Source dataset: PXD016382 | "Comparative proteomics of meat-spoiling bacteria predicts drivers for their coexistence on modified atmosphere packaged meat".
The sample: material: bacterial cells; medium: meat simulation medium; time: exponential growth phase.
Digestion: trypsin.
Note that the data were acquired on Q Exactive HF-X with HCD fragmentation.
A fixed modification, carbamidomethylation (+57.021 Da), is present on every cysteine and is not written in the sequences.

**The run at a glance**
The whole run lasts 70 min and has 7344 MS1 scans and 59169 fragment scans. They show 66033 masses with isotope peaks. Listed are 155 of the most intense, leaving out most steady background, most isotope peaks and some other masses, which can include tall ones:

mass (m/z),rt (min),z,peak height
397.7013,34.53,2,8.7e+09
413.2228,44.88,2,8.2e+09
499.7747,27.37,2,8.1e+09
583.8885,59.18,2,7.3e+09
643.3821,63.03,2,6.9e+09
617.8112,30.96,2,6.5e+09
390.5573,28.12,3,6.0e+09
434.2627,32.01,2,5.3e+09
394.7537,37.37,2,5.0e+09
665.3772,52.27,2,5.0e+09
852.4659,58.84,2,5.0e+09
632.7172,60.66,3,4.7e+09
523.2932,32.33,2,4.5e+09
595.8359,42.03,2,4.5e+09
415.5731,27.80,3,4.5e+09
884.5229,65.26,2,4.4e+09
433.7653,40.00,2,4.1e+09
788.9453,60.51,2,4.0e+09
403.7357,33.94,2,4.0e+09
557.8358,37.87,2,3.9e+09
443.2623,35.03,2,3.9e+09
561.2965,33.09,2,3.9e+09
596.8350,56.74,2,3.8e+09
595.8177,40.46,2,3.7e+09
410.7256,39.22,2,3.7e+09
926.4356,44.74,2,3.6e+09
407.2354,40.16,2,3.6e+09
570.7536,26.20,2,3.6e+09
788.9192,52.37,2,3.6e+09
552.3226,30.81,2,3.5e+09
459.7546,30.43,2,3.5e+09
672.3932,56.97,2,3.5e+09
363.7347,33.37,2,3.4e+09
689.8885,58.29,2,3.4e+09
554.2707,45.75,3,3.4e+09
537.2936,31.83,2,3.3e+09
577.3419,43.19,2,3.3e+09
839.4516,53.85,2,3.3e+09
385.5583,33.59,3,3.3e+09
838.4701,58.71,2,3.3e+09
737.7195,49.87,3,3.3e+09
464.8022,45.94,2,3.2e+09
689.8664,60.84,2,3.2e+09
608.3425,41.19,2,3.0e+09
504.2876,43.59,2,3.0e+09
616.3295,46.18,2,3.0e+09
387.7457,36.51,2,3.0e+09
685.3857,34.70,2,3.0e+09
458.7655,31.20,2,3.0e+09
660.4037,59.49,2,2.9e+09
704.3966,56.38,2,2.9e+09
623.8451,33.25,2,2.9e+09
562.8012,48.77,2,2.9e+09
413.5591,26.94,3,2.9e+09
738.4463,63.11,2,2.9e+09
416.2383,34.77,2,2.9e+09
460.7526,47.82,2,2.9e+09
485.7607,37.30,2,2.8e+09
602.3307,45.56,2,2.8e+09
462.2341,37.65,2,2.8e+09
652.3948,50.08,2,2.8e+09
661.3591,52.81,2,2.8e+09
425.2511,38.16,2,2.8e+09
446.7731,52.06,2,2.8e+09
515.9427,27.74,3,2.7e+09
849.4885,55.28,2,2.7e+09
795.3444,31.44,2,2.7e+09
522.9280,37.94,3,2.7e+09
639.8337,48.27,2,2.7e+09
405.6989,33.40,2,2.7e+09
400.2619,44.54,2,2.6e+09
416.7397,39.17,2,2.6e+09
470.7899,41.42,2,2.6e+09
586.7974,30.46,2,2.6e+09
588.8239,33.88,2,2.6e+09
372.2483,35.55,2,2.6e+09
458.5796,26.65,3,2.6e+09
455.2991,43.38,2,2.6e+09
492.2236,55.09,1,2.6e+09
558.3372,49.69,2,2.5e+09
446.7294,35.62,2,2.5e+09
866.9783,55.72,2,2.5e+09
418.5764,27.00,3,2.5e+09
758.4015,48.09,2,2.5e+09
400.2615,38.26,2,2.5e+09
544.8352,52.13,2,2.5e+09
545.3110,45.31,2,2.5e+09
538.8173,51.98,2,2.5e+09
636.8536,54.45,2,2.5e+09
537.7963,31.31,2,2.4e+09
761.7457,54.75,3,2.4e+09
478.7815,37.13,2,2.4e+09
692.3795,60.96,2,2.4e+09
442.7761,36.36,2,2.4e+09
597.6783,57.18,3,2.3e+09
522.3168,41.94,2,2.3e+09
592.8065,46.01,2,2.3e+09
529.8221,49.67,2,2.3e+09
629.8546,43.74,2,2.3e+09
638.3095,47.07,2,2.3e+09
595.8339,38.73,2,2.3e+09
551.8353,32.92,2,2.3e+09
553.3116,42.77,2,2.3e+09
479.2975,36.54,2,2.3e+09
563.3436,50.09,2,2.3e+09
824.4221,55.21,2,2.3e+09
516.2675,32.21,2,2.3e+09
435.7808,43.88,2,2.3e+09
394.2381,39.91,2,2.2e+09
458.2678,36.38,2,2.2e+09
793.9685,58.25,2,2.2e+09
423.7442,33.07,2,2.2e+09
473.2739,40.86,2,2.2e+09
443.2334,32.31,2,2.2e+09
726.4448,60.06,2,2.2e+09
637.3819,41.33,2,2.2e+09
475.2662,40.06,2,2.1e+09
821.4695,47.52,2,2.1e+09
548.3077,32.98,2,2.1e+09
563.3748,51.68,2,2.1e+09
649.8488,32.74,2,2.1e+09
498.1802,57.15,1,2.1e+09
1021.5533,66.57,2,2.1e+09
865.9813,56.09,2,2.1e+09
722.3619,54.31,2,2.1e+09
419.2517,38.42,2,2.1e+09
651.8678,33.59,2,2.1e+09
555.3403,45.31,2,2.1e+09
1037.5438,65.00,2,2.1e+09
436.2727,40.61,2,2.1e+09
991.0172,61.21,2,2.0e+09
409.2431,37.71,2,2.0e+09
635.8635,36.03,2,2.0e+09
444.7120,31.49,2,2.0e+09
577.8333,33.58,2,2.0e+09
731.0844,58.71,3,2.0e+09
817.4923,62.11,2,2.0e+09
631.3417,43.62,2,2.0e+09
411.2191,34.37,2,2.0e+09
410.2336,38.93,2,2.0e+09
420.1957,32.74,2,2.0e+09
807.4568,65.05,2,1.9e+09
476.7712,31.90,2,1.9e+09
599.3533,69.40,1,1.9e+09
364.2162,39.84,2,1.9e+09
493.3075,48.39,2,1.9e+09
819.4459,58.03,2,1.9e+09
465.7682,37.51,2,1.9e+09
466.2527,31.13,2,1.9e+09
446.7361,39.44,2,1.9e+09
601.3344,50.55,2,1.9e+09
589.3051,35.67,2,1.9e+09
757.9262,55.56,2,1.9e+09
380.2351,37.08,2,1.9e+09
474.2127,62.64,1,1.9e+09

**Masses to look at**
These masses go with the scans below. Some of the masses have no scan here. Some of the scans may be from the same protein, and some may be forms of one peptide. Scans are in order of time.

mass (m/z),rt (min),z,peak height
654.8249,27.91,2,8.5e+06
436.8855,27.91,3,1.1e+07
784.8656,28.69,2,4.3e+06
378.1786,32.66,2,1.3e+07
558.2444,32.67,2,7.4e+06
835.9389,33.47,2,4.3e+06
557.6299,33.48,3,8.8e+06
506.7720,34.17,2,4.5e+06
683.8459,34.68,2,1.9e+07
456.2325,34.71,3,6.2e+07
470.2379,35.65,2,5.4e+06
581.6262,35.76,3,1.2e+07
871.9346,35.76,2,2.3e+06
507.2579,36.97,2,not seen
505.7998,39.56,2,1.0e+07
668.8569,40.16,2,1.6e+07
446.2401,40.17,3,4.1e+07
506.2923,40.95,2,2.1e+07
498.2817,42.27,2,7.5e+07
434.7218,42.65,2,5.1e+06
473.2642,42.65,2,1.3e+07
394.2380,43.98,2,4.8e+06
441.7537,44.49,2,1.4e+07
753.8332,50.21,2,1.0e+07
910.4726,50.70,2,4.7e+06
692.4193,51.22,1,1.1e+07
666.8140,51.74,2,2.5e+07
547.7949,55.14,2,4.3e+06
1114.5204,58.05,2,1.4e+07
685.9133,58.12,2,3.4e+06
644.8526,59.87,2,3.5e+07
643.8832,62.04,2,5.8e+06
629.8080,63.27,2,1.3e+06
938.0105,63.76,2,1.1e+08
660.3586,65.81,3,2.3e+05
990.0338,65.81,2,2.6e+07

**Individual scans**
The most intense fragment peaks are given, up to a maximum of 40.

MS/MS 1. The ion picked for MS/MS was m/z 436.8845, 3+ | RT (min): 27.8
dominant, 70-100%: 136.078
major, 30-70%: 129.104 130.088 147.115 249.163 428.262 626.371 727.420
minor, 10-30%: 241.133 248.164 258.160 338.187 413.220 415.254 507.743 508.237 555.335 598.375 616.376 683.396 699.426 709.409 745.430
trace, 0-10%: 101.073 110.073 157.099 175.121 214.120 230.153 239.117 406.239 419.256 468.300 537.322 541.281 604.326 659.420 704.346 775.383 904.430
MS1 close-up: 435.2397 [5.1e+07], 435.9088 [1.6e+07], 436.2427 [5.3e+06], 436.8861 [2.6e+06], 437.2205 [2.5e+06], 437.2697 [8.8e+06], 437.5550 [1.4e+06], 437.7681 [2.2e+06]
Rank 1: YLQEAYQHEK, 0.99
From: Uncharacterized protein (CNY62_03800, A0A1D2LQ36)
What each peak is: 101.07 [immonium Q], 110.07 [immonium H], 129.10 [y1-18], 130.09 [y1-17], 136.08 [immonium Y], 147.12 [y1], 249.16 [a2], 413.22 [y3], 507.74 [y8-18^2+], 508.24 [b8-18^2+], 541.28 [y4], 704.35 [y5], 775.38 [y6], 904.43 [y7]

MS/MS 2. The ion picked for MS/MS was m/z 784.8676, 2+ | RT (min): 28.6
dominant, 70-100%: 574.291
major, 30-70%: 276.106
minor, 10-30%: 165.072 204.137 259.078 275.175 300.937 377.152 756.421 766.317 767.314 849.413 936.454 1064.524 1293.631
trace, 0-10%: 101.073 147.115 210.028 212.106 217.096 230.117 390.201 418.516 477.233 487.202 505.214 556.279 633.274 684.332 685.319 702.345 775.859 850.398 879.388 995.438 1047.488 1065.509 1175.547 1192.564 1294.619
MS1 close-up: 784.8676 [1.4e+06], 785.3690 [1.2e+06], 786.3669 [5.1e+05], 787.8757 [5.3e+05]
Rank 1: M[Oxidation]QTQQSFQPSDAGK, 0.99
From: Ribosomal RNA small subunit methyltransferase I (rsmI, A0A1D2LGR4)
What each peak is: 101.07 [immonium Q], 147.12 [y1], 204.14 [y2], 212.11 [b2-64], 230.12 [QT internal], 259.08 [b2-17], 275.18 [y3], 276.11 [b2], 377.15 [b3], 390.20 [y4], 477.23 [y5], 487.20 [b4-18], 505.21 [b4], 556.28 [y6-18], 574.29 [y6], 633.27 [b5], 684.33 [y7-18], 685.32 [y7-17], 702.35 [y7], 775.86 [prec-18^2+], 849.41 [y8], 936.45 [y9], 995.44 [b8], 1047.49 [y10-17], 1064.52 [y10], 1175.55 [y11-17], 1192.56 [y11], 1293.63 [y12]

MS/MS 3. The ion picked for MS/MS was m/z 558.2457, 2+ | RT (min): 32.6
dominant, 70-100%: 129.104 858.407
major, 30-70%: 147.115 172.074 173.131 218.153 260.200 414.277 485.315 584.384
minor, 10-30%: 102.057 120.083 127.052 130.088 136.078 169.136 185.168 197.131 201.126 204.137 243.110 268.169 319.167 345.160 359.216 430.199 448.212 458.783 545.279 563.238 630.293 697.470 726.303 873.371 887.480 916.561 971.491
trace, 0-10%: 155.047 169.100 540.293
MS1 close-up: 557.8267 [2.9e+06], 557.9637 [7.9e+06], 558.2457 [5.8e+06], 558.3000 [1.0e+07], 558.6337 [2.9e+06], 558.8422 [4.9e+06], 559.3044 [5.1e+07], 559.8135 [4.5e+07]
Rank 1: GNAFYDEN[Deamidated]GK, 0.99
From: Glutamine synthetase (glnA, A0A1D2LWE1)
What each peak is: 102.06 [immonium E], 120.08 [immonium F], 129.10 [y1-18], 130.09 [y1-17], 136.08 [immonium Y], 147.12 [y1], 155.05 [b2-17], 172.07 [b2], 204.14 [y2], 243.11 [b3], 319.17 [y3], 430.20 [y4-18], 448.21 [y4], 563.24 [y5], 726.30 [y6], 873.37 [y7]

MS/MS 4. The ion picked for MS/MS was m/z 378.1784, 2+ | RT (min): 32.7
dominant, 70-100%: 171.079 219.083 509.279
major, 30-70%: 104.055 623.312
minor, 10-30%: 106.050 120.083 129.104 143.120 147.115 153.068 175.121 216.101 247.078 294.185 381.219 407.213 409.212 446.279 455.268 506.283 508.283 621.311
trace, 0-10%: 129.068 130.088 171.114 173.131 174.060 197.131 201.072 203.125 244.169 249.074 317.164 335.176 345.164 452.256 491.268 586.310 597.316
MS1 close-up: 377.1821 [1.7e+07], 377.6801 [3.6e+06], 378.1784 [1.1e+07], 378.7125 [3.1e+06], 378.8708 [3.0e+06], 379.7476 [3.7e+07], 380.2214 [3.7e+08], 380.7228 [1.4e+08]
Rank 1: DMGASFK, 0.99
From: Class I SAM-dependent RNA methyltransferase (CNY62_10755, A0A1D2KLR2)
What each peak is: 104.06 [immonium M], 120.08 [immonium F], 129.07 [GA internal], 129.10 [y1-18], 130.09 [y1-17], 147.12 [y1], 216.10 [GAS internal], 219.08 [a2], 247.08 [b2], 294.19 [y2], 381.22 [y3], 452.26 [y4], 491.27 [y5-18], 509.28 [y5]

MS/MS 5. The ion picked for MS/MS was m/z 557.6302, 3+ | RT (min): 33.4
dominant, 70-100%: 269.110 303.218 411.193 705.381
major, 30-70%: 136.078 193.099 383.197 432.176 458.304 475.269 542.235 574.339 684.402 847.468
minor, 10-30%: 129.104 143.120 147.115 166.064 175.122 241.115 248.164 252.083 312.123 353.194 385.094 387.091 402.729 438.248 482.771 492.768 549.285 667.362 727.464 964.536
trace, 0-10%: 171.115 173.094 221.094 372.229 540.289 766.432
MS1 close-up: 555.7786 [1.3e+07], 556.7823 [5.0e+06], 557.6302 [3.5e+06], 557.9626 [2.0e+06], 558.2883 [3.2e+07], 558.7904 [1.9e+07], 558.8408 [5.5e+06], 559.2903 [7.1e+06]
Rank 1: GYTAVTNPTVNSYKR, 0.90
From: Glutamine synthetase (glnA, A0A1D2LWE1)
What each peak is: 136.08 [immonium Y], 175.12 [y1], 193.10 [a2], 221.09 [b2], 303.22 [y2], 482.77 [y8^2+], 667.36 [y5], 766.43 [y6], 964.54 [y8]

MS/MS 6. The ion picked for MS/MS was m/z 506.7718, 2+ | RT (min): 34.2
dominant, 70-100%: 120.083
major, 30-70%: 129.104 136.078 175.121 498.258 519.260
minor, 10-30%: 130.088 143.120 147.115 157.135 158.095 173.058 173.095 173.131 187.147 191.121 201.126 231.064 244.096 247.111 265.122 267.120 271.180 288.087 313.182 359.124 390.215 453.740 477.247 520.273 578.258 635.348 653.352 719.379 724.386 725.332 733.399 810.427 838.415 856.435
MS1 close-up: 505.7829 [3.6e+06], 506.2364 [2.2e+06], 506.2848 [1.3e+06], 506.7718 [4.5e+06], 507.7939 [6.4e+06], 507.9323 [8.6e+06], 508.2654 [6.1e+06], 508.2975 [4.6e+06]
Rank 1: RYEEFIR, 0.95
From: Ribosomal RNA small subunit methyltransferase I (rsmI, A0A1D2LGR4)
What each peak is: 120.08 [immonium F], 136.08 [immonium Y], 158.10 [y1-17], 175.12 [y1], 271.18 [y2-17], 498.26 [prec-17^2+], 578.26 [b4], 725.33 [b5], 810.43 [a6], 838.42 [b6], 856.44 [y6]

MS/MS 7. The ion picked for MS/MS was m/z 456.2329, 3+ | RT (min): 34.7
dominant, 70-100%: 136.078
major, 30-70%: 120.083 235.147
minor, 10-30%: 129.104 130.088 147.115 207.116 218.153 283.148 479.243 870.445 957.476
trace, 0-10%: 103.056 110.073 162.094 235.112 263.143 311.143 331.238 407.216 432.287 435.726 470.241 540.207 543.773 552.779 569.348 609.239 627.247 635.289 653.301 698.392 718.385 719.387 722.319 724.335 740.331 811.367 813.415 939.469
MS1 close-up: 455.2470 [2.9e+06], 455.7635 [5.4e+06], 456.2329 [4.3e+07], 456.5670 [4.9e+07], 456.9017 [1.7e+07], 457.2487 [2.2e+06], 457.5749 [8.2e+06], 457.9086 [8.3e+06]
Rank 1: VYFSGDEHTIAK, 0.99
From: Class I SAM-dependent RNA methyltransferase (CNY62_10755, A0A1D2KLR2)
What each peak is: 110.07 [immonium H], 120.08 [immonium F], 129.10 [y1-18], 130.09 [y1-17], 136.08 [immonium Y], 147.12 [y1], 207.12 [FS-28 internal], 218.15 [y2], 235.11 [FS internal], 235.15 [a2], 263.14 [b2], 283.15 [YF-28 internal], 311.14 [YF internal], 331.24 [y3], 407.22 [y7^2+], 432.29 [y4], 435.73 [y8^2+], 470.24 [y9-18^2+], 479.24 [y9^2+], 543.77 [y10-18^2+], 552.78 [y10^2+], 569.35 [y5], 698.39 [y6], 813.42 [y7], 870.45 [y8], 939.47 [y9-18], 957.48 [y9]

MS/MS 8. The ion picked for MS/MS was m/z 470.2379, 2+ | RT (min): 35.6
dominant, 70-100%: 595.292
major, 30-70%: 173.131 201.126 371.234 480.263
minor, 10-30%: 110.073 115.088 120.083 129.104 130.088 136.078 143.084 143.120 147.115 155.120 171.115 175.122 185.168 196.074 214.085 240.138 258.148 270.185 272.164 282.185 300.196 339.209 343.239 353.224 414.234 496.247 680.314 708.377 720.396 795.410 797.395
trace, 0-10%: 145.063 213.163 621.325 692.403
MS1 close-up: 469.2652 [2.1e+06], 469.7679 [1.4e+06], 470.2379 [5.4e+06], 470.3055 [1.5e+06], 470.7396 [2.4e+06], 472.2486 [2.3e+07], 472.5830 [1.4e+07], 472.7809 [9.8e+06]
Rank 1: GSSIDGFTR, 0.99
From: Glutamine synthetase (glnA, A0A1D2LWE1)
What each peak is: 120.08 [immonium F], 145.06 [b2], 175.12 [y1], 214.09 [b3-18], 480.26 [y4], 595.29 [y5], 708.38 [y6], 795.41 [y7]

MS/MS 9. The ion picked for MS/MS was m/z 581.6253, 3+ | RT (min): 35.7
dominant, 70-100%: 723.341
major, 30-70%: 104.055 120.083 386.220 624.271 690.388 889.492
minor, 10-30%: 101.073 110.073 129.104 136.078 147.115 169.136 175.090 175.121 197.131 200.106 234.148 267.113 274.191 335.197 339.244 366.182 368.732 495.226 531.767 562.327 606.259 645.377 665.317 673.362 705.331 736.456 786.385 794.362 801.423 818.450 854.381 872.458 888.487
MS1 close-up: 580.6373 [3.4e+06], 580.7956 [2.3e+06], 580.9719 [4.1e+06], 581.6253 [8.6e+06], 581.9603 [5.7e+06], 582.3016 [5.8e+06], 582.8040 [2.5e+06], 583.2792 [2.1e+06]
Rank 1: EHVEEVMAQQNLTSK, 0.99
From: Ribosomal RNA small subunit methyltransferase I (rsmI, A0A1D2LGR4)
What each peak is: 101.07 [immonium Q], 104.06 [immonium M], 110.07 [immonium H], 129.10 [y1-18], 147.12 [y1], 200.11 [AQ internal], 234.15 [y2], 267.11 [b2], 335.20 [y3], 366.18 [b3], 495.23 [b4], 562.33 [y5], 606.26 [b5-18], 624.27 [b5], 673.36 [y6-17], 690.39 [y6], 705.33 [b6-18], 723.34 [b6], 801.42 [y7-17], 818.45 [y7], 854.38 [b7], 872.46 [y8-17], 889.49 [y8]

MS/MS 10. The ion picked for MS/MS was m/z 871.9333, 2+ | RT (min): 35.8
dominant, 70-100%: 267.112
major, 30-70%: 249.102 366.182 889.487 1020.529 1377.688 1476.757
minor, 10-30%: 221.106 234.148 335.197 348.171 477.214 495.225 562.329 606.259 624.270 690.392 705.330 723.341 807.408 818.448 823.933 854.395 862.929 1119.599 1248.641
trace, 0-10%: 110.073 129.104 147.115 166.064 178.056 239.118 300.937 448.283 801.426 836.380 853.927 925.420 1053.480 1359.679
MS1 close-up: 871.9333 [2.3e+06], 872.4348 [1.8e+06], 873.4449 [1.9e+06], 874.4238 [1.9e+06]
The same neutral mass as scan 9, at another charge and at about the same time. Recurring here: that scan's b6, y1, y2, y3, y5, y6, y7 and y8.
Rank 1: EHVEEVMAQQNLTSK, 0.99
From: Ribosomal RNA small subunit methyltransferase I (rsmI, A0A1D2LGR4)
What each peak is: 110.07 [immonium H], 129.10 [y1-18], 147.12 [y1], 234.15 [y2], 239.12 [a2], 249.10 [b2-18], 267.11 [b2], 335.20 [y3], 348.17 [b3-18], 366.18 [b3], 448.28 [y4], 477.21 [b4-18], 495.23 [b4], 562.33 [y5], 606.26 [b5-18], 624.27 [b5], 690.39 [y6], 705.33 [b6-18], 723.34 [b6], 801.43 [y7-17], 807.41 [y14^2+], 818.45 [y7], 836.38 [b7-18], 862.93 [prec-18^2+], 889.49 [y8], 925.42 [b8], 1020.53 [y9], 1053.48 [b9], 1119.60 [y10], 1248.64 [y11], 1359.68 [y12-18], 1377.69 [y12], 1476.76 [y13]

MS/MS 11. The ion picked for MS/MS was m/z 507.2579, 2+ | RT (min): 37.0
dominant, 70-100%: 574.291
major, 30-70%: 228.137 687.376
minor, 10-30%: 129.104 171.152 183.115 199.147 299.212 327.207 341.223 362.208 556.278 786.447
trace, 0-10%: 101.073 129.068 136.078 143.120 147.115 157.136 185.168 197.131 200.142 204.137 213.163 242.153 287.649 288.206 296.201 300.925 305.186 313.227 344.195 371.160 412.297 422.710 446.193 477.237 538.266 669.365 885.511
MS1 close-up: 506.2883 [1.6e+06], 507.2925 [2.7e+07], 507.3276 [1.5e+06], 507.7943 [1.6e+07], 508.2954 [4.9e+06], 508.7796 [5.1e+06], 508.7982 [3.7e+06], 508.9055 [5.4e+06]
Rank 1: LAQYEDFK, 0.60
From: Lactose phosphotransferase system repressor (BTBSAS_10046, A0A1D2LKY3), if the peptide is right
What each peak is: 136.08 [immonium Y], 147.12 [y1], 157.14 [a2]

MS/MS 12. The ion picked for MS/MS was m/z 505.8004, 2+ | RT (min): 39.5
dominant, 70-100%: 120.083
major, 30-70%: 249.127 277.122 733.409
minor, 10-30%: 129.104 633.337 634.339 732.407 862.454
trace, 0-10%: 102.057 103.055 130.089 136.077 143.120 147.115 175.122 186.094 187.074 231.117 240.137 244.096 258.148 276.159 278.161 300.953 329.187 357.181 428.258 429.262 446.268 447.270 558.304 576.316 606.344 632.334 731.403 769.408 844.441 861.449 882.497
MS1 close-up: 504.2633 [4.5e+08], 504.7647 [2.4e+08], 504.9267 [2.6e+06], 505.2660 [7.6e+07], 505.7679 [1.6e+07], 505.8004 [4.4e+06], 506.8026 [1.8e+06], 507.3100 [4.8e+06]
Rank 1: KLYNGFLR, 0.98
From: Class I SAM-dependent RNA methyltransferase (CNY62_10755, A0A1D2KLR2)
What each peak is: 120.08 [immonium F], 136.08 [immonium Y], 175.12 [y1], 558.30 [b5-18], 576.32 [b5], 606.34 [y5], 769.41 [y6], 882.50 [y7]

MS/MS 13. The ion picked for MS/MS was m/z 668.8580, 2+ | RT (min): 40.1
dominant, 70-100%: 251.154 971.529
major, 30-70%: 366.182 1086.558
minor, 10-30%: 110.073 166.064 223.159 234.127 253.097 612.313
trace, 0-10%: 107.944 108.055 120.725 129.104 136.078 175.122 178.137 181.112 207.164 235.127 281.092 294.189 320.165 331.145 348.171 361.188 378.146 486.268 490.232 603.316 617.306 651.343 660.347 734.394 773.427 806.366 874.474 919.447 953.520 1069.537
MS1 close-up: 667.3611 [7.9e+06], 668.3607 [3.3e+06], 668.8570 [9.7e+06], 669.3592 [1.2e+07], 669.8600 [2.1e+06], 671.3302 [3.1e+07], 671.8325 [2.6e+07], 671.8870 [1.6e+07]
Rank 1: LHDPTGIIEGER, 0.99
From: Pullulanase (BTBSAS_10323, A0A2X0QCU2)
What each peak is: 110.07 [immonium H], 175.12 [y1], 223.16 [a2], 251.15 [b2], 253.10 [HD internal], 348.17 [b3-18], 361.19 [y3], 366.18 [b3], 486.27 [y9^2+], 490.23 [y4], 603.32 [y5], 612.31 [y11^2+], 660.35 [prec-17^2+], 734.39 [b7], 773.43 [y7], 874.47 [y8], 953.52 [y9-18], 971.53 [y9], 1069.54 [y10-17], 1086.56 [y10]

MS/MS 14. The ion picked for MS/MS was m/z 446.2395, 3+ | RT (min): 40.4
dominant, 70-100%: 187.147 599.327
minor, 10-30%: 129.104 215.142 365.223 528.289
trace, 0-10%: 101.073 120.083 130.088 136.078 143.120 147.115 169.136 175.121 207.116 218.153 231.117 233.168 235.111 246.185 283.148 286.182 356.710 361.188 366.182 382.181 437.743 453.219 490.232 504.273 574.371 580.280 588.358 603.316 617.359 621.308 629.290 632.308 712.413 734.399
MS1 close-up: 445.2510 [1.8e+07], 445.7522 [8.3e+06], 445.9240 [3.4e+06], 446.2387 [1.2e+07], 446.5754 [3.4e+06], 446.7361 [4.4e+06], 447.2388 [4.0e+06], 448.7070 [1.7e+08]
The same neutral mass as scan 13, at another charge and at about the same time. The peaks in common include scan 13's b3, b7, y1, y3, y4 and y5.
Rank 1: LHDPTGIIEGER, 0.90
From: Pullulanase (BTBSAS_10323, A0A2X0QCU2)
What each peak is: 175.12 [y1], 361.19 [y3], 366.18 [b3], 437.74 [y8^2+], 490.23 [y4], 603.32 [y5], 621.31 [b6], 734.40 [b7]

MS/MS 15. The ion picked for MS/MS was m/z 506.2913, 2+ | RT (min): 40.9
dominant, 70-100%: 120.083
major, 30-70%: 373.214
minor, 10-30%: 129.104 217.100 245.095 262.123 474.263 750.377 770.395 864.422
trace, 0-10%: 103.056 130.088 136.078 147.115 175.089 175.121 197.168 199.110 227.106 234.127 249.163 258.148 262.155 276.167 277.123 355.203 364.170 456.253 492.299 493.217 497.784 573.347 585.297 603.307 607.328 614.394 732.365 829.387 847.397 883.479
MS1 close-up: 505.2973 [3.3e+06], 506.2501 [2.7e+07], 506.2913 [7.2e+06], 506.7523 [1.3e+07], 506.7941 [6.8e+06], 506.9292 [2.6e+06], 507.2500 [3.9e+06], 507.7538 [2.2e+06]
Compared with scan 12, the neutral mass is about 0.98 Da heavier. Recurring here: scan 12's y1. Moved by the same mass: scan 12's y5 to 607.33, y6 to 770.40, y7 to 883.48.
Rank 1: KLYN[Deamidated]GFLR, 0.90
From: Class I SAM-dependent RNA methyltransferase (CNY62_10755, A0A1D2KLR2)
What each peak is: 120.08 [immonium F], 136.08 [immonium Y], 175.12 [y1], 492.30 [y4], 607.33 [y5], 770.40 [y6], 883.48 [y7]

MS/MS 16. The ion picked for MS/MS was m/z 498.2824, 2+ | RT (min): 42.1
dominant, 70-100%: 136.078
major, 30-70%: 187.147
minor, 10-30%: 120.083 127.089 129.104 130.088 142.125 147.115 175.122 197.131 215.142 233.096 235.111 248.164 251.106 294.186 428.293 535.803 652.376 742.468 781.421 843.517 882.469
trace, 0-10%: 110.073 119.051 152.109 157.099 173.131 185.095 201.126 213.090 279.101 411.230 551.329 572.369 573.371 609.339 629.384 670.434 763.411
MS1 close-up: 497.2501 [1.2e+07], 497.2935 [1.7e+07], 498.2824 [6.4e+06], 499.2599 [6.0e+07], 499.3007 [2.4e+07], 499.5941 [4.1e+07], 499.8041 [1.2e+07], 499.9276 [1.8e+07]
Rank 1: LTETGSLFK, 0.99
From: Class I SAM-dependent RNA methyltransferase (CNY62_10755, A0A1D2KLR2)
What each peak is: 120.08 [immonium F], 129.10 [y1-18], 130.09 [y1-17], 147.12 [y1], 187.15 [a2], 197.13 [b2-18], 215.14 [b2], 294.19 [y2], 551.33 [y5], 652.38 [y6], 763.41 [y7-18], 781.42 [y7], 882.47 [y8]

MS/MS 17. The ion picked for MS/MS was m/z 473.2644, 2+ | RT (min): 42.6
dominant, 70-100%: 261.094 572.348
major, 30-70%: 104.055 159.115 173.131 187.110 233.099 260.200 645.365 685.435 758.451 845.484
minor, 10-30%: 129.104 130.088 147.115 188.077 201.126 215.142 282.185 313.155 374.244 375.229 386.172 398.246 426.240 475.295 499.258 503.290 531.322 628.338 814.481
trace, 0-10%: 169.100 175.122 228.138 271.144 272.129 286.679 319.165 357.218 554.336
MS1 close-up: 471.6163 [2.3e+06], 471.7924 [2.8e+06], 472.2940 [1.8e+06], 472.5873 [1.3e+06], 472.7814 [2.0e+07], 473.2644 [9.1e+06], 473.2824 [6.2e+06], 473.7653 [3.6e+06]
Rank 1: MEIPTNLK, 0.99
From: Uncharacterized protein (CNY62_03800, A0A1D2LQ36)
What each peak is: 104.06 [immonium M], 129.10 [y1-18], 130.09 [y1-17], 147.12 [y1], 228.14 [NL internal], 233.10 [a2], 260.20 [y2], 261.09 [b2], 286.68 [y5^2+], 313.16 [PTN internal], 357.22 [y3-17], 374.24 [y3], 426.24 [IPTN internal], 475.30 [y4], 554.34 [y5-18], 572.35 [y5], 685.44 [y6], 814.48 [y7]

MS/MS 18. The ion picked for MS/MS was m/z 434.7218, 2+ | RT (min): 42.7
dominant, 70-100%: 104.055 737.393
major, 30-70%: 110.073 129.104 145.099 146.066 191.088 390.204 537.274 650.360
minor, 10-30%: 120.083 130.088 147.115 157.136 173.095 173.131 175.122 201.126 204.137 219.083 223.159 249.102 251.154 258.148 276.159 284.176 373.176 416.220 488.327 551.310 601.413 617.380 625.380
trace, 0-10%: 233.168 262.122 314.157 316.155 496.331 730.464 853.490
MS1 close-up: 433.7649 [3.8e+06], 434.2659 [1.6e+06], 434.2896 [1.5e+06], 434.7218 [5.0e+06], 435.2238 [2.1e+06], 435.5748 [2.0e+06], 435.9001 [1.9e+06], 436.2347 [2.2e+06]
Rank 1: MSLFNEK, 0.99
From: Glutamine synthetase (glnA, A0A1D2LWE1)
What each peak is: 104.06 [immonium M], 120.08 [immonium F], 129.10 [y1-18], 130.09 [y1-17], 147.12 [y1], 173.13 [SL-28 internal], 191.09 [a2], 201.13 [SL internal], 219.08 [b2], 258.15 [y2-18], 262.12 [FN internal], 276.16 [y2], 314.16 [b3-18], 373.18 [y3-17], 390.20 [y3], 537.27 [y4], 650.36 [y5], 737.39 [y6]

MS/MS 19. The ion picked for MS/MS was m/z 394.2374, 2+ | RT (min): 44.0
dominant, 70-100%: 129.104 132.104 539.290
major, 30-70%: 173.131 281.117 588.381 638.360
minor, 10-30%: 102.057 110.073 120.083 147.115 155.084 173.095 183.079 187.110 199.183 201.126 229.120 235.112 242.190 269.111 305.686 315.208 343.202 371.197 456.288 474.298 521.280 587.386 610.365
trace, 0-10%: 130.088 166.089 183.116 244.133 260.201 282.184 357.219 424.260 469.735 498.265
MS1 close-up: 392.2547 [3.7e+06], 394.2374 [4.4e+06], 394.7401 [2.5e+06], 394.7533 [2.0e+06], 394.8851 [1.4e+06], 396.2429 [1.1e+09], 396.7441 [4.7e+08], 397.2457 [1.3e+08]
Rank 1: EALKDVL, 0.95
From: Uncharacterized protein (CNY62_03800, A0A1D2LQ36)
What each peak is: 102.06 [a1], 132.10 [y1], 173.10 [a2], 183.08 [b2-18], 424.26 [b4-18], 456.29 [y4-18], 474.30 [y4], 539.29 [b5-18], 587.39 [y5], 638.36 [b6-18]

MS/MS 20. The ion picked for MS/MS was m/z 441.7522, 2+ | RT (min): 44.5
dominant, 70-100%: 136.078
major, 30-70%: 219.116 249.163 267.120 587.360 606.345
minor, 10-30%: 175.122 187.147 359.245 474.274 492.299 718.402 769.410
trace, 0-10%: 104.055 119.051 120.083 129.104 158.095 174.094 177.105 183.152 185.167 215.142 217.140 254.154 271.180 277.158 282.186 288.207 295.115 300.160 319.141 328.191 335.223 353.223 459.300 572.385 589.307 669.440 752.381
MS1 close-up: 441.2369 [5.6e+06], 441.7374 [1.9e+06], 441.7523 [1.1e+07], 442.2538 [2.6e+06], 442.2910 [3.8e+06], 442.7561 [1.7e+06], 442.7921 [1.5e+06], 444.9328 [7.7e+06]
Compared with scan 12, this peptide measures about 128.10 Da lighter. Shared peaks include scan 12's y1, y5 and y6.
Rank 1: LYNGFLR, 0.99
From: Class I SAM-dependent RNA methyltransferase (CNY62_10755, A0A1D2KLR2)
What each peak is: 120.08 [immonium F], 136.08 [immonium Y], 158.10 [y1-17], 175.12 [y1], 249.16 [a2], 271.18 [y2-17], 277.16 [b2], 288.21 [y2], 492.30 [y4], 606.35 [y5], 752.38 [y6-17], 769.41 [y6]
Probably mixed in: YMIDALR (2+), giving 295.12 [b2], 359.25 [y3], 474.27 [y4], 587.36 [y5], 718.40 [y6]

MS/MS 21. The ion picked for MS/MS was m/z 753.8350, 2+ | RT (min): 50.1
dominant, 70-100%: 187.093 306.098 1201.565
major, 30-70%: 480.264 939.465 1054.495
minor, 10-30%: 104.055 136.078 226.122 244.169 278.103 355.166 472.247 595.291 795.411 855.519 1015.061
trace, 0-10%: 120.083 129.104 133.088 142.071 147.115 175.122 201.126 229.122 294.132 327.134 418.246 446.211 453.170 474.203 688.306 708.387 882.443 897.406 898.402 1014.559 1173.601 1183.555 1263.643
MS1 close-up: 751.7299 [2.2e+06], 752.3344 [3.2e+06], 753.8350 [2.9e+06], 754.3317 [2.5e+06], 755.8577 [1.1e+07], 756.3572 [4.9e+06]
Against scan 8, this peptide measures about 567.19 Da heavier. Shared peaks include scan 8's y1, y4, y5 and y7.
Rank 1: [Carbamyl]-MMFDGSSIDGFTR, 0.60
From: Glutamine synthetase (glnA, A0A1D2LWE1), if the peptide is right
What each peak is: 104.06 [immonium M], 120.08 [immonium F], 175.12 [y1], 201.13 [SI internal], 229.12 [ID internal], 278.10 [a2], 306.10 [b2], 453.17 [b3], 480.26 [y4], 595.29 [y5], 795.41 [y7], 882.44 [y8], 939.47 [y9], 1054.50 [y10], 1183.56 [y11-18], 1201.57 [y11]

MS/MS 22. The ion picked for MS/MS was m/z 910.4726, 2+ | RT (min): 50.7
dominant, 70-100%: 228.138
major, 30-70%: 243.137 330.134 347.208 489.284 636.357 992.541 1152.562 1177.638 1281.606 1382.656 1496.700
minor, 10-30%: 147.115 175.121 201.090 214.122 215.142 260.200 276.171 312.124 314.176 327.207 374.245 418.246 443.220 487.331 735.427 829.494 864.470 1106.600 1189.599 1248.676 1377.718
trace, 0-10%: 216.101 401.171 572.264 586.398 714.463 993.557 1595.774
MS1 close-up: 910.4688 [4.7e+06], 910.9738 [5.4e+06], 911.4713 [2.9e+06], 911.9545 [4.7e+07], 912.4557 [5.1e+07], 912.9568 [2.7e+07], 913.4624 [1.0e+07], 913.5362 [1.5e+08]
Rank 1: LEAEEAANYDQVLNIK, 0.99
From: Class I SAM-dependent RNA methyltransferase (CNY62_10755, A0A1D2KLR2)
What each peak is: 147.12 [y1], 215.14 [a2], 243.14 [b2], 260.20 [y2], 312.12 [EAE-18 internal], 314.18 [b3], 327.21 [VLN internal], 330.13 [EAE internal], 374.25 [y3], 401.17 [AEEA internal], 443.22 [b4], 487.33 [y4], 572.26 [b5], 586.40 [y5], 714.46 [y6], 829.49 [y7], 1106.60 [y9], 1177.64 [y10], 1248.68 [y11], 1377.72 [y12]

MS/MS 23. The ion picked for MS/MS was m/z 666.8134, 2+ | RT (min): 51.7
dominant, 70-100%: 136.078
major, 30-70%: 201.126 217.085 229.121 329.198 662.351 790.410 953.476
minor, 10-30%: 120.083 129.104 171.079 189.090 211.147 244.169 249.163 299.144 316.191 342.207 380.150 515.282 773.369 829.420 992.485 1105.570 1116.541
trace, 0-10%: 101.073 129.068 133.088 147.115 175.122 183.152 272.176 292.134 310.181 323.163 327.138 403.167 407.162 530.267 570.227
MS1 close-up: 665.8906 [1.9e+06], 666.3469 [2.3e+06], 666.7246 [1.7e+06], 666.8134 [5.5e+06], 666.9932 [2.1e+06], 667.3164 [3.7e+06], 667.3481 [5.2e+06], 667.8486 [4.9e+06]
Rank 1: TDYYQFWGPR, 0.99
From: Class I SAM-dependent RNA methyltransferase (CNY62_10755, A0A1D2KLR2)
What each peak is: 101.07 [immonium Q], 120.08 [immonium F], 136.08 [immonium Y], 175.12 [y1], 189.09 [a2], 217.09 [b2], 272.18 [y2], 292.13 [YQ internal], 299.14 [YY-28 internal], 323.16 [y5-17^2+], 327.14 [YY internal], 329.20 [y3], 380.15 [b3], 515.28 [y4], 570.23 [DYYQ internal], 662.35 [y5], 790.41 [y6], 953.48 [y7], 1116.54 [y8]

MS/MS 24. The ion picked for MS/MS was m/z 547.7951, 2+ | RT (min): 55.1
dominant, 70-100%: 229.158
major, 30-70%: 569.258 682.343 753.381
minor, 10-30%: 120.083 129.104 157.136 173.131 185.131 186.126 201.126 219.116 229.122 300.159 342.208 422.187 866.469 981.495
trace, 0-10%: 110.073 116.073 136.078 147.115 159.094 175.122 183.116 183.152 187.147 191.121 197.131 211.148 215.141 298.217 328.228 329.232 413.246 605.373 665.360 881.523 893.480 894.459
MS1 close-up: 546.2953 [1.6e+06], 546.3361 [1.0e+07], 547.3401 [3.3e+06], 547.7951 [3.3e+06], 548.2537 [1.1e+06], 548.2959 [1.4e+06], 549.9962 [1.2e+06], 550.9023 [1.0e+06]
Rank 1: IDLALFSCR, 0.99
From: Lactose phosphotransferase system repressor (BTBSAS_10046, A0A1D2LKY3)
What each peak is: 120.08 [immonium F], 157.14 [LA-28 internal], 175.12 [y1], 185.13 [LA internal], 201.13 [a2], 229.12 [b2], 298.22 [LAL internal], 300.16 [DLA internal], 342.21 [b3], 413.25 [b4], 422.19 [y3], 569.26 [y4], 682.34 [y5], 753.38 [y6], 866.47 [y7], 981.50 [y8]

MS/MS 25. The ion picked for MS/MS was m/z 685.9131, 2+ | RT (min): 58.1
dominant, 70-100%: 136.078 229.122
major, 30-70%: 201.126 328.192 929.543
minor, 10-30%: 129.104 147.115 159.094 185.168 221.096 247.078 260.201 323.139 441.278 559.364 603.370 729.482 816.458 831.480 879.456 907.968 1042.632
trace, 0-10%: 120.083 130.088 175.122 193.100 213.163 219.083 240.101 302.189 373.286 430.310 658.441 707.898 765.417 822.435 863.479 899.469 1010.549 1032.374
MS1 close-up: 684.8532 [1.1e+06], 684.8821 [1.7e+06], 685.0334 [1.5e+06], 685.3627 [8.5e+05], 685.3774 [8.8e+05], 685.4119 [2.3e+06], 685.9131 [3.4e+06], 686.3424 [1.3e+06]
Rank 1: DLVLLEQEGLIK selected as M+1, 0.99
From: Lactose phosphotransferase system repressor (BTBSAS_10046, A0A1D2LKY3)
What each peak is: 129.10 [y1-18], 130.09 [y1-17], 147.12 [y1], 185.17 [LV-28 internal], 201.13 [a2], 213.16 [LV internal], 229.12 [b2], 260.20 [y2], 328.19 [b3], 373.29 [y3], 430.31 [y4], 441.28 [b4], 816.46 [y7], 929.54 [y8], 1042.63 [y9]

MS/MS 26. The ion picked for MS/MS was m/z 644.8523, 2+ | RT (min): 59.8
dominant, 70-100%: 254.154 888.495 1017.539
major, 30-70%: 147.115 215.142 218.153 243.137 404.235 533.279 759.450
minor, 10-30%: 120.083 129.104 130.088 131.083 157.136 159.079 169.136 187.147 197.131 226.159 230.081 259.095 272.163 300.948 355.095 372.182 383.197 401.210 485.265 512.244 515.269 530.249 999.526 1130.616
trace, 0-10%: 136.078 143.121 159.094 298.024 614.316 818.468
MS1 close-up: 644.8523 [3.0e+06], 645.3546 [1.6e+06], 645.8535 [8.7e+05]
Rank 1: GTIEEIIEWAK, 0.99
From: Ribosomal RNA small subunit methyltransferase I (rsmI, A0A1D2LGR4)
What each peak is: 129.10 [y1-18], 130.09 [y1-17], 131.08 [a2], 147.12 [y1], 159.08 [b2], 159.09 [immonium W], 187.15 [TI-28 internal], 197.13 [TI-18 internal], 215.14 [TI internal], 218.15 [y2], 243.14 [IE internal], 254.15 [b3-18], 259.10 [EE internal], 272.16 [b3], 372.18 [IEE internal], 383.20 [b4-18], 401.21 [b4], 404.24 [y3], 485.27 [IEEI internal], 512.24 [b5-18], 515.27 [y4-18], 530.25 [b5], 533.28 [y4], 759.45 [y6], 888.50 [y7], 999.53 [y8-18], 1017.54 [y8], 1130.62 [y9]

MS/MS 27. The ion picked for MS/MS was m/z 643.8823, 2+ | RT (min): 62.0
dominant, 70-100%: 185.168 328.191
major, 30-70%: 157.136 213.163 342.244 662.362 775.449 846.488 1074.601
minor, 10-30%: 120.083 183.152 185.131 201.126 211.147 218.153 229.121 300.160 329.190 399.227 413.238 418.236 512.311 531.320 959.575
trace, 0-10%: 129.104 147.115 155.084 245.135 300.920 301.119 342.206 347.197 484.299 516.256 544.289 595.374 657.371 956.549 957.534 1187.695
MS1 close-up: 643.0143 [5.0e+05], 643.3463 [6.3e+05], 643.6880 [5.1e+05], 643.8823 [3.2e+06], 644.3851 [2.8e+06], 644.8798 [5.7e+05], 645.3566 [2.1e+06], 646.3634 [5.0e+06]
Rank 1: VLDLAIMIAEAK, 0.99
From: Uncharacterized protein (CNY62_03800, A0A1D2LQ36)
What each peak is: 129.10 [y1-18], 147.12 [y1], 157.14 [LA-28 internal], 185.13 [LA internal], 185.17 [a2], 201.13 [y2-17], 213.16 [b2], 218.15 [y2], 229.12 [LD internal], 245.14 [IM internal], 300.16 [DLA internal], 328.19 [b3], 329.19 [y3-18], 342.21 [LDL internal], 347.20 [y3], 418.24 [y4], 512.31 [b5], 531.32 [y5], 662.36 [y6], 775.45 [y7], 846.49 [y8], 959.58 [y9], 1074.60 [y10], 1187.70 [y11]

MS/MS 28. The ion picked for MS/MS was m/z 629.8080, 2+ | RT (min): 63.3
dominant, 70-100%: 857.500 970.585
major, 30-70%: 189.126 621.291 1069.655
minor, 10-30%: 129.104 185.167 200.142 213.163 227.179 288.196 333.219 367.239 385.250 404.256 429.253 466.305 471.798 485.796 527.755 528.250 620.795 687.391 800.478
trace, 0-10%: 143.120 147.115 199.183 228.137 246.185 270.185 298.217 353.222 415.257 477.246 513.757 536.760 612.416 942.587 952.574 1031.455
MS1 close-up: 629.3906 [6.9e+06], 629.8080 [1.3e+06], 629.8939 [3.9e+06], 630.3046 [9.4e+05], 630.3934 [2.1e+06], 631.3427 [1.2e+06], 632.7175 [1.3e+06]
Rank 1: no peptide assigned

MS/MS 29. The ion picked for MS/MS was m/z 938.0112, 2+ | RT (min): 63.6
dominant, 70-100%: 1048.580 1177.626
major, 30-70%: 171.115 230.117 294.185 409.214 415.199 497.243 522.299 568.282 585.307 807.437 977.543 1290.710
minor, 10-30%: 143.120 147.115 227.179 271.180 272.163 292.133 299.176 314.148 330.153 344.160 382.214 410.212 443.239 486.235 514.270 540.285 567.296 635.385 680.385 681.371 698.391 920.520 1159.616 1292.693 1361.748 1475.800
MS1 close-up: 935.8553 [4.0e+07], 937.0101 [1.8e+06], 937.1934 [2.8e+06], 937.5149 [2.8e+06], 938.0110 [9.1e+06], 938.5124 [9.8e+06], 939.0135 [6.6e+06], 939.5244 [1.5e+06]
Rank 1: VATQNAIEAGLGDIIDFK, 0.99
From: Class I SAM-dependent RNA methyltransferase (CNY62_10755, A0A1D2KLR2)
What each peak is: 143.12 [a2], 147.12 [y1], 171.12 [b2], 227.18 [II internal], 230.12 [TQ internal], 272.16 [b3], 294.19 [y2], 299.18 [NAI internal], 314.15 [QNA internal], 344.16 [TQN internal], 382.21 [b4-18], 409.21 [y3], 415.20 [ATQN internal], 497.24 [b5-17], 514.27 [b5], 522.30 [y4], 567.30 [b6-18], 568.28 [b6-17], 585.31 [b6], 635.39 [y5], 680.39 [b7-18], 698.39 [b7], 807.44 [y7], 920.52 [y8], 977.54 [y9], 1048.58 [y10], 1159.62 [y11-18], 1177.63 [y11], 1290.71 [y12], 1361.75 [y13], 1475.80 [y14]

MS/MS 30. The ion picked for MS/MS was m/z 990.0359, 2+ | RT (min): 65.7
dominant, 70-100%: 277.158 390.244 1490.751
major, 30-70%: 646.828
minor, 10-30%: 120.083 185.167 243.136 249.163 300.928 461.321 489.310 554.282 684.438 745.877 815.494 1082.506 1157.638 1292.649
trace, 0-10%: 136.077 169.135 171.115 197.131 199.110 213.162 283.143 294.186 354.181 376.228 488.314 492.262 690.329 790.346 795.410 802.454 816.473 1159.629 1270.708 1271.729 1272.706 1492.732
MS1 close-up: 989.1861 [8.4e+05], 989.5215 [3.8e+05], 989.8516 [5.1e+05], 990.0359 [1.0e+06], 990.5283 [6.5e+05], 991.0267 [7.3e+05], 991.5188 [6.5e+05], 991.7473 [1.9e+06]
Rank 1: LYLVPTPIGNLEDMTFR, 0.90
From: Ribosomal RNA small subunit methyltransferase I (rsmI, A0A1D2LGR4)
What each peak is: 120.08 [immonium F], 136.08 [immonium Y], 169.14 [VP-28 internal], 171.12 [IG internal], 185.17 [LV-28 internal], 197.13 [VP internal], 199.11 [PT internal], 213.16 [LV internal], 243.14 [LE internal], 249.16 [a2], 277.16 [b2], 376.23 [YLV internal], 390.24 [b3], 461.32 [a4], 489.31 [b4], 554.28 [y4], 646.83 [y11^2+], 745.88 [y13^2+], 795.41 [y14^2+], 1082.51 [y9], 1292.65 [y11], 1490.75 [y13]

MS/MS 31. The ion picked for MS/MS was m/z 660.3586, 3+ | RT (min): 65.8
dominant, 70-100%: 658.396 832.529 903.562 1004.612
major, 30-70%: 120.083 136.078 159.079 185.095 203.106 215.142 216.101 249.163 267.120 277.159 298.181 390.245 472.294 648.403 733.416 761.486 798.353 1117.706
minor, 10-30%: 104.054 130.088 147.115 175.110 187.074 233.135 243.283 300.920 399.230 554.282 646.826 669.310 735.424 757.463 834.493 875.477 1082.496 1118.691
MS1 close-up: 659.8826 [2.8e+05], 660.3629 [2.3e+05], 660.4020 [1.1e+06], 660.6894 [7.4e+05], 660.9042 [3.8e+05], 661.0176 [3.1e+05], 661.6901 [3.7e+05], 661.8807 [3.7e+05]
The same neutral mass as scan 30, at another charge and at about the same time. Recurring here: scan 30's b2, b3, y4, y9 and y11^2+.
Rank 1: LYLVPTPIGNLEDMTFR, 0.90
From: Ribosomal RNA small subunit methyltransferase I (rsmI, A0A1D2LGR4)
What each peak is: 104.05 [immonium M], 120.08 [immonium F], 136.08 [immonium Y], 249.16 [a2], 277.16 [b2], 298.18 [VPT internal], 390.25 [b3], 554.28 [y4], 646.83 [y11^2+], 669.31 [y5], 798.35 [y6], 1082.50 [y9]
Probably mixed in: TTLTAAITTVLSK (2+), giving 147.12 [y1], 203.11 [b2], 648.40 [y6], 761.49 [y7], 903.56 [y9], 1004.61 [y10]

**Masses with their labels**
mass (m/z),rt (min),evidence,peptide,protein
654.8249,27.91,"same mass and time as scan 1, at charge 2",YLQEAYQHEK,Uncharacterized protein (A0A1D2LQ36)
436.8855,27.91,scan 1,YLQEAYQHEK,Uncharacterized protein (A0A1D2LQ36)
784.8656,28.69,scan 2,M[Oxidation]QTQQSFQPSDAGK,rsmI
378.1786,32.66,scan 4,DMGASFK,Class I SAM-dependent RNA methyltransferase (A0A1D2KLR2)
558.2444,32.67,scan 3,GNAFYDEN[Deamidated]GK,glnA
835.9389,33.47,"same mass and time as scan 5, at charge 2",GYTAVTNPTVNSYKR,glnA
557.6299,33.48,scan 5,GYTAVTNPTVNSYKR,glnA
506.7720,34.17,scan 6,RYEEFIR,rsmI
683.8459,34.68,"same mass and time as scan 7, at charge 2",VYFSGDEHTIAK,Class I SAM-dependent RNA methyltransferase (A0A1D2KLR2)
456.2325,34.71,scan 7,VYFSGDEHTIAK,Class I SAM-dependent RNA methyltransferase (A0A1D2KLR2)
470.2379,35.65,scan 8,GSSIDGFTR,glnA
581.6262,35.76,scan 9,EHVEEVMAQQNLTSK,rsmI
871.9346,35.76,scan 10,EHVEEVMAQQNLTSK,rsmI
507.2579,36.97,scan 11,LAQYEDFK (uncertain),"Lactose phosphotransferase system repressor (A0A1D2LKY3), if the peptide is right"
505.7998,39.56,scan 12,KLYNGFLR,Class I SAM-dependent RNA methyltransferase (A0A1D2KLR2)
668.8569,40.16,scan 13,LHDPTGIIEGER,Pullulanase (A0A2X0QCU2)
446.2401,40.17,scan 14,LHDPTGIIEGER,Pullulanase (A0A2X0QCU2)
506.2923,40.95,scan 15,KLYN[Deamidated]GFLR,Class I SAM-dependent RNA methyltransferase (A0A1D2KLR2)
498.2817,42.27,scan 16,LTETGSLFK,Class I SAM-dependent RNA methyltransferase (A0A1D2KLR2)
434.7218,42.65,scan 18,MSLFNEK,glnA
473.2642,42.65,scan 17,MEIPTNLK,Uncharacterized protein (A0A1D2LQ36)
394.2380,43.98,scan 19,EALKDVL,Uncharacterized protein (A0A1D2LQ36)
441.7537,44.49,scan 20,LYNGFLR,Class I SAM-dependent RNA methyltransferase (A0A1D2KLR2)
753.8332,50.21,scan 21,[Carbamyl]-MMFDGSSIDGFTR (uncertain),"glnA, if the peptide is right"
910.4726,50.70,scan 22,LEAEEAANYDQVLNIK,Class I SAM-dependent RNA methyltransferase (A0A1D2KLR2)
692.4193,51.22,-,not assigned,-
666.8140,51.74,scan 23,TDYYQFWGPR,Class I SAM-dependent RNA methyltransferase (A0A1D2KLR2)
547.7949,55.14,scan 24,IDLALFSCR,Lactose phosphotransferase system repressor (A0A1D2LKY3)
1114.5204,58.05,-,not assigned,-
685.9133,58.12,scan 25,DLVLLEQEGLIK selected as M+1,Lactose phosphotransferase system repressor (A0A1D2LKY3)
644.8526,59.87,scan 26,GTIEEIIEWAK,rsmI
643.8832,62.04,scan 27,VLDLAIMIAEAK,Uncharacterized protein (A0A1D2LQ36)
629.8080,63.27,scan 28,not assigned,-
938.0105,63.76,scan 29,VATQNAIEAGLGDIIDFK,Class I SAM-dependent RNA methyltransferase (A0A1D2KLR2)
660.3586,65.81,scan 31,LYLVPTPIGNLEDMTFR,rsmI
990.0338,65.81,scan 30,LYLVPTPIGNLEDMTFR,rsmI

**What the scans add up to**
- Scans 1, 17, 19 and 27: 4 peptides of Uncharacterized protein (CNY62_03800, A0A1D2LQ36). These scans cover residues 1-8, 74-85, 87-96 and 153-159 of its 159 residues.
- Scans 2, 6, 9, 10, 26, 30 and 31: 5 peptides of Ribosomal RNA small subunit methyltransferase I (rsmI, A0A1D2LGR4). These scans cover residues 1-31, 201-218 and 251-265 of its 299 residues.
- Scans 3, 5, 8 and 18: 4 peptides of Glutamine synthetase (glnA, A0A1D2LWE1). These scans cover residues 53-61, 247-263 and 283-297 of its 443 residues. Scan 21 may belong here too.
- Scans 4, 7, 12, 15, 16, 20, 22, 23 and 29: 8 peptides of Class I SAM-dependent RNA methyltransferase (CNY62_10755, A0A1D2KLR2). These scans cover residues 37-48, 132-140, 242-257, 268-285, 324-330 and 359-376 of its 384 residues.
- Scans 24 and 25: 2 peptides of Lactose phosphotransferase system repressor (BTBSAS_10046, A0A1D2LKY3). These scans cover residues 39-50 and 166-174 of its 251 residues. Scan 11 may belong here too.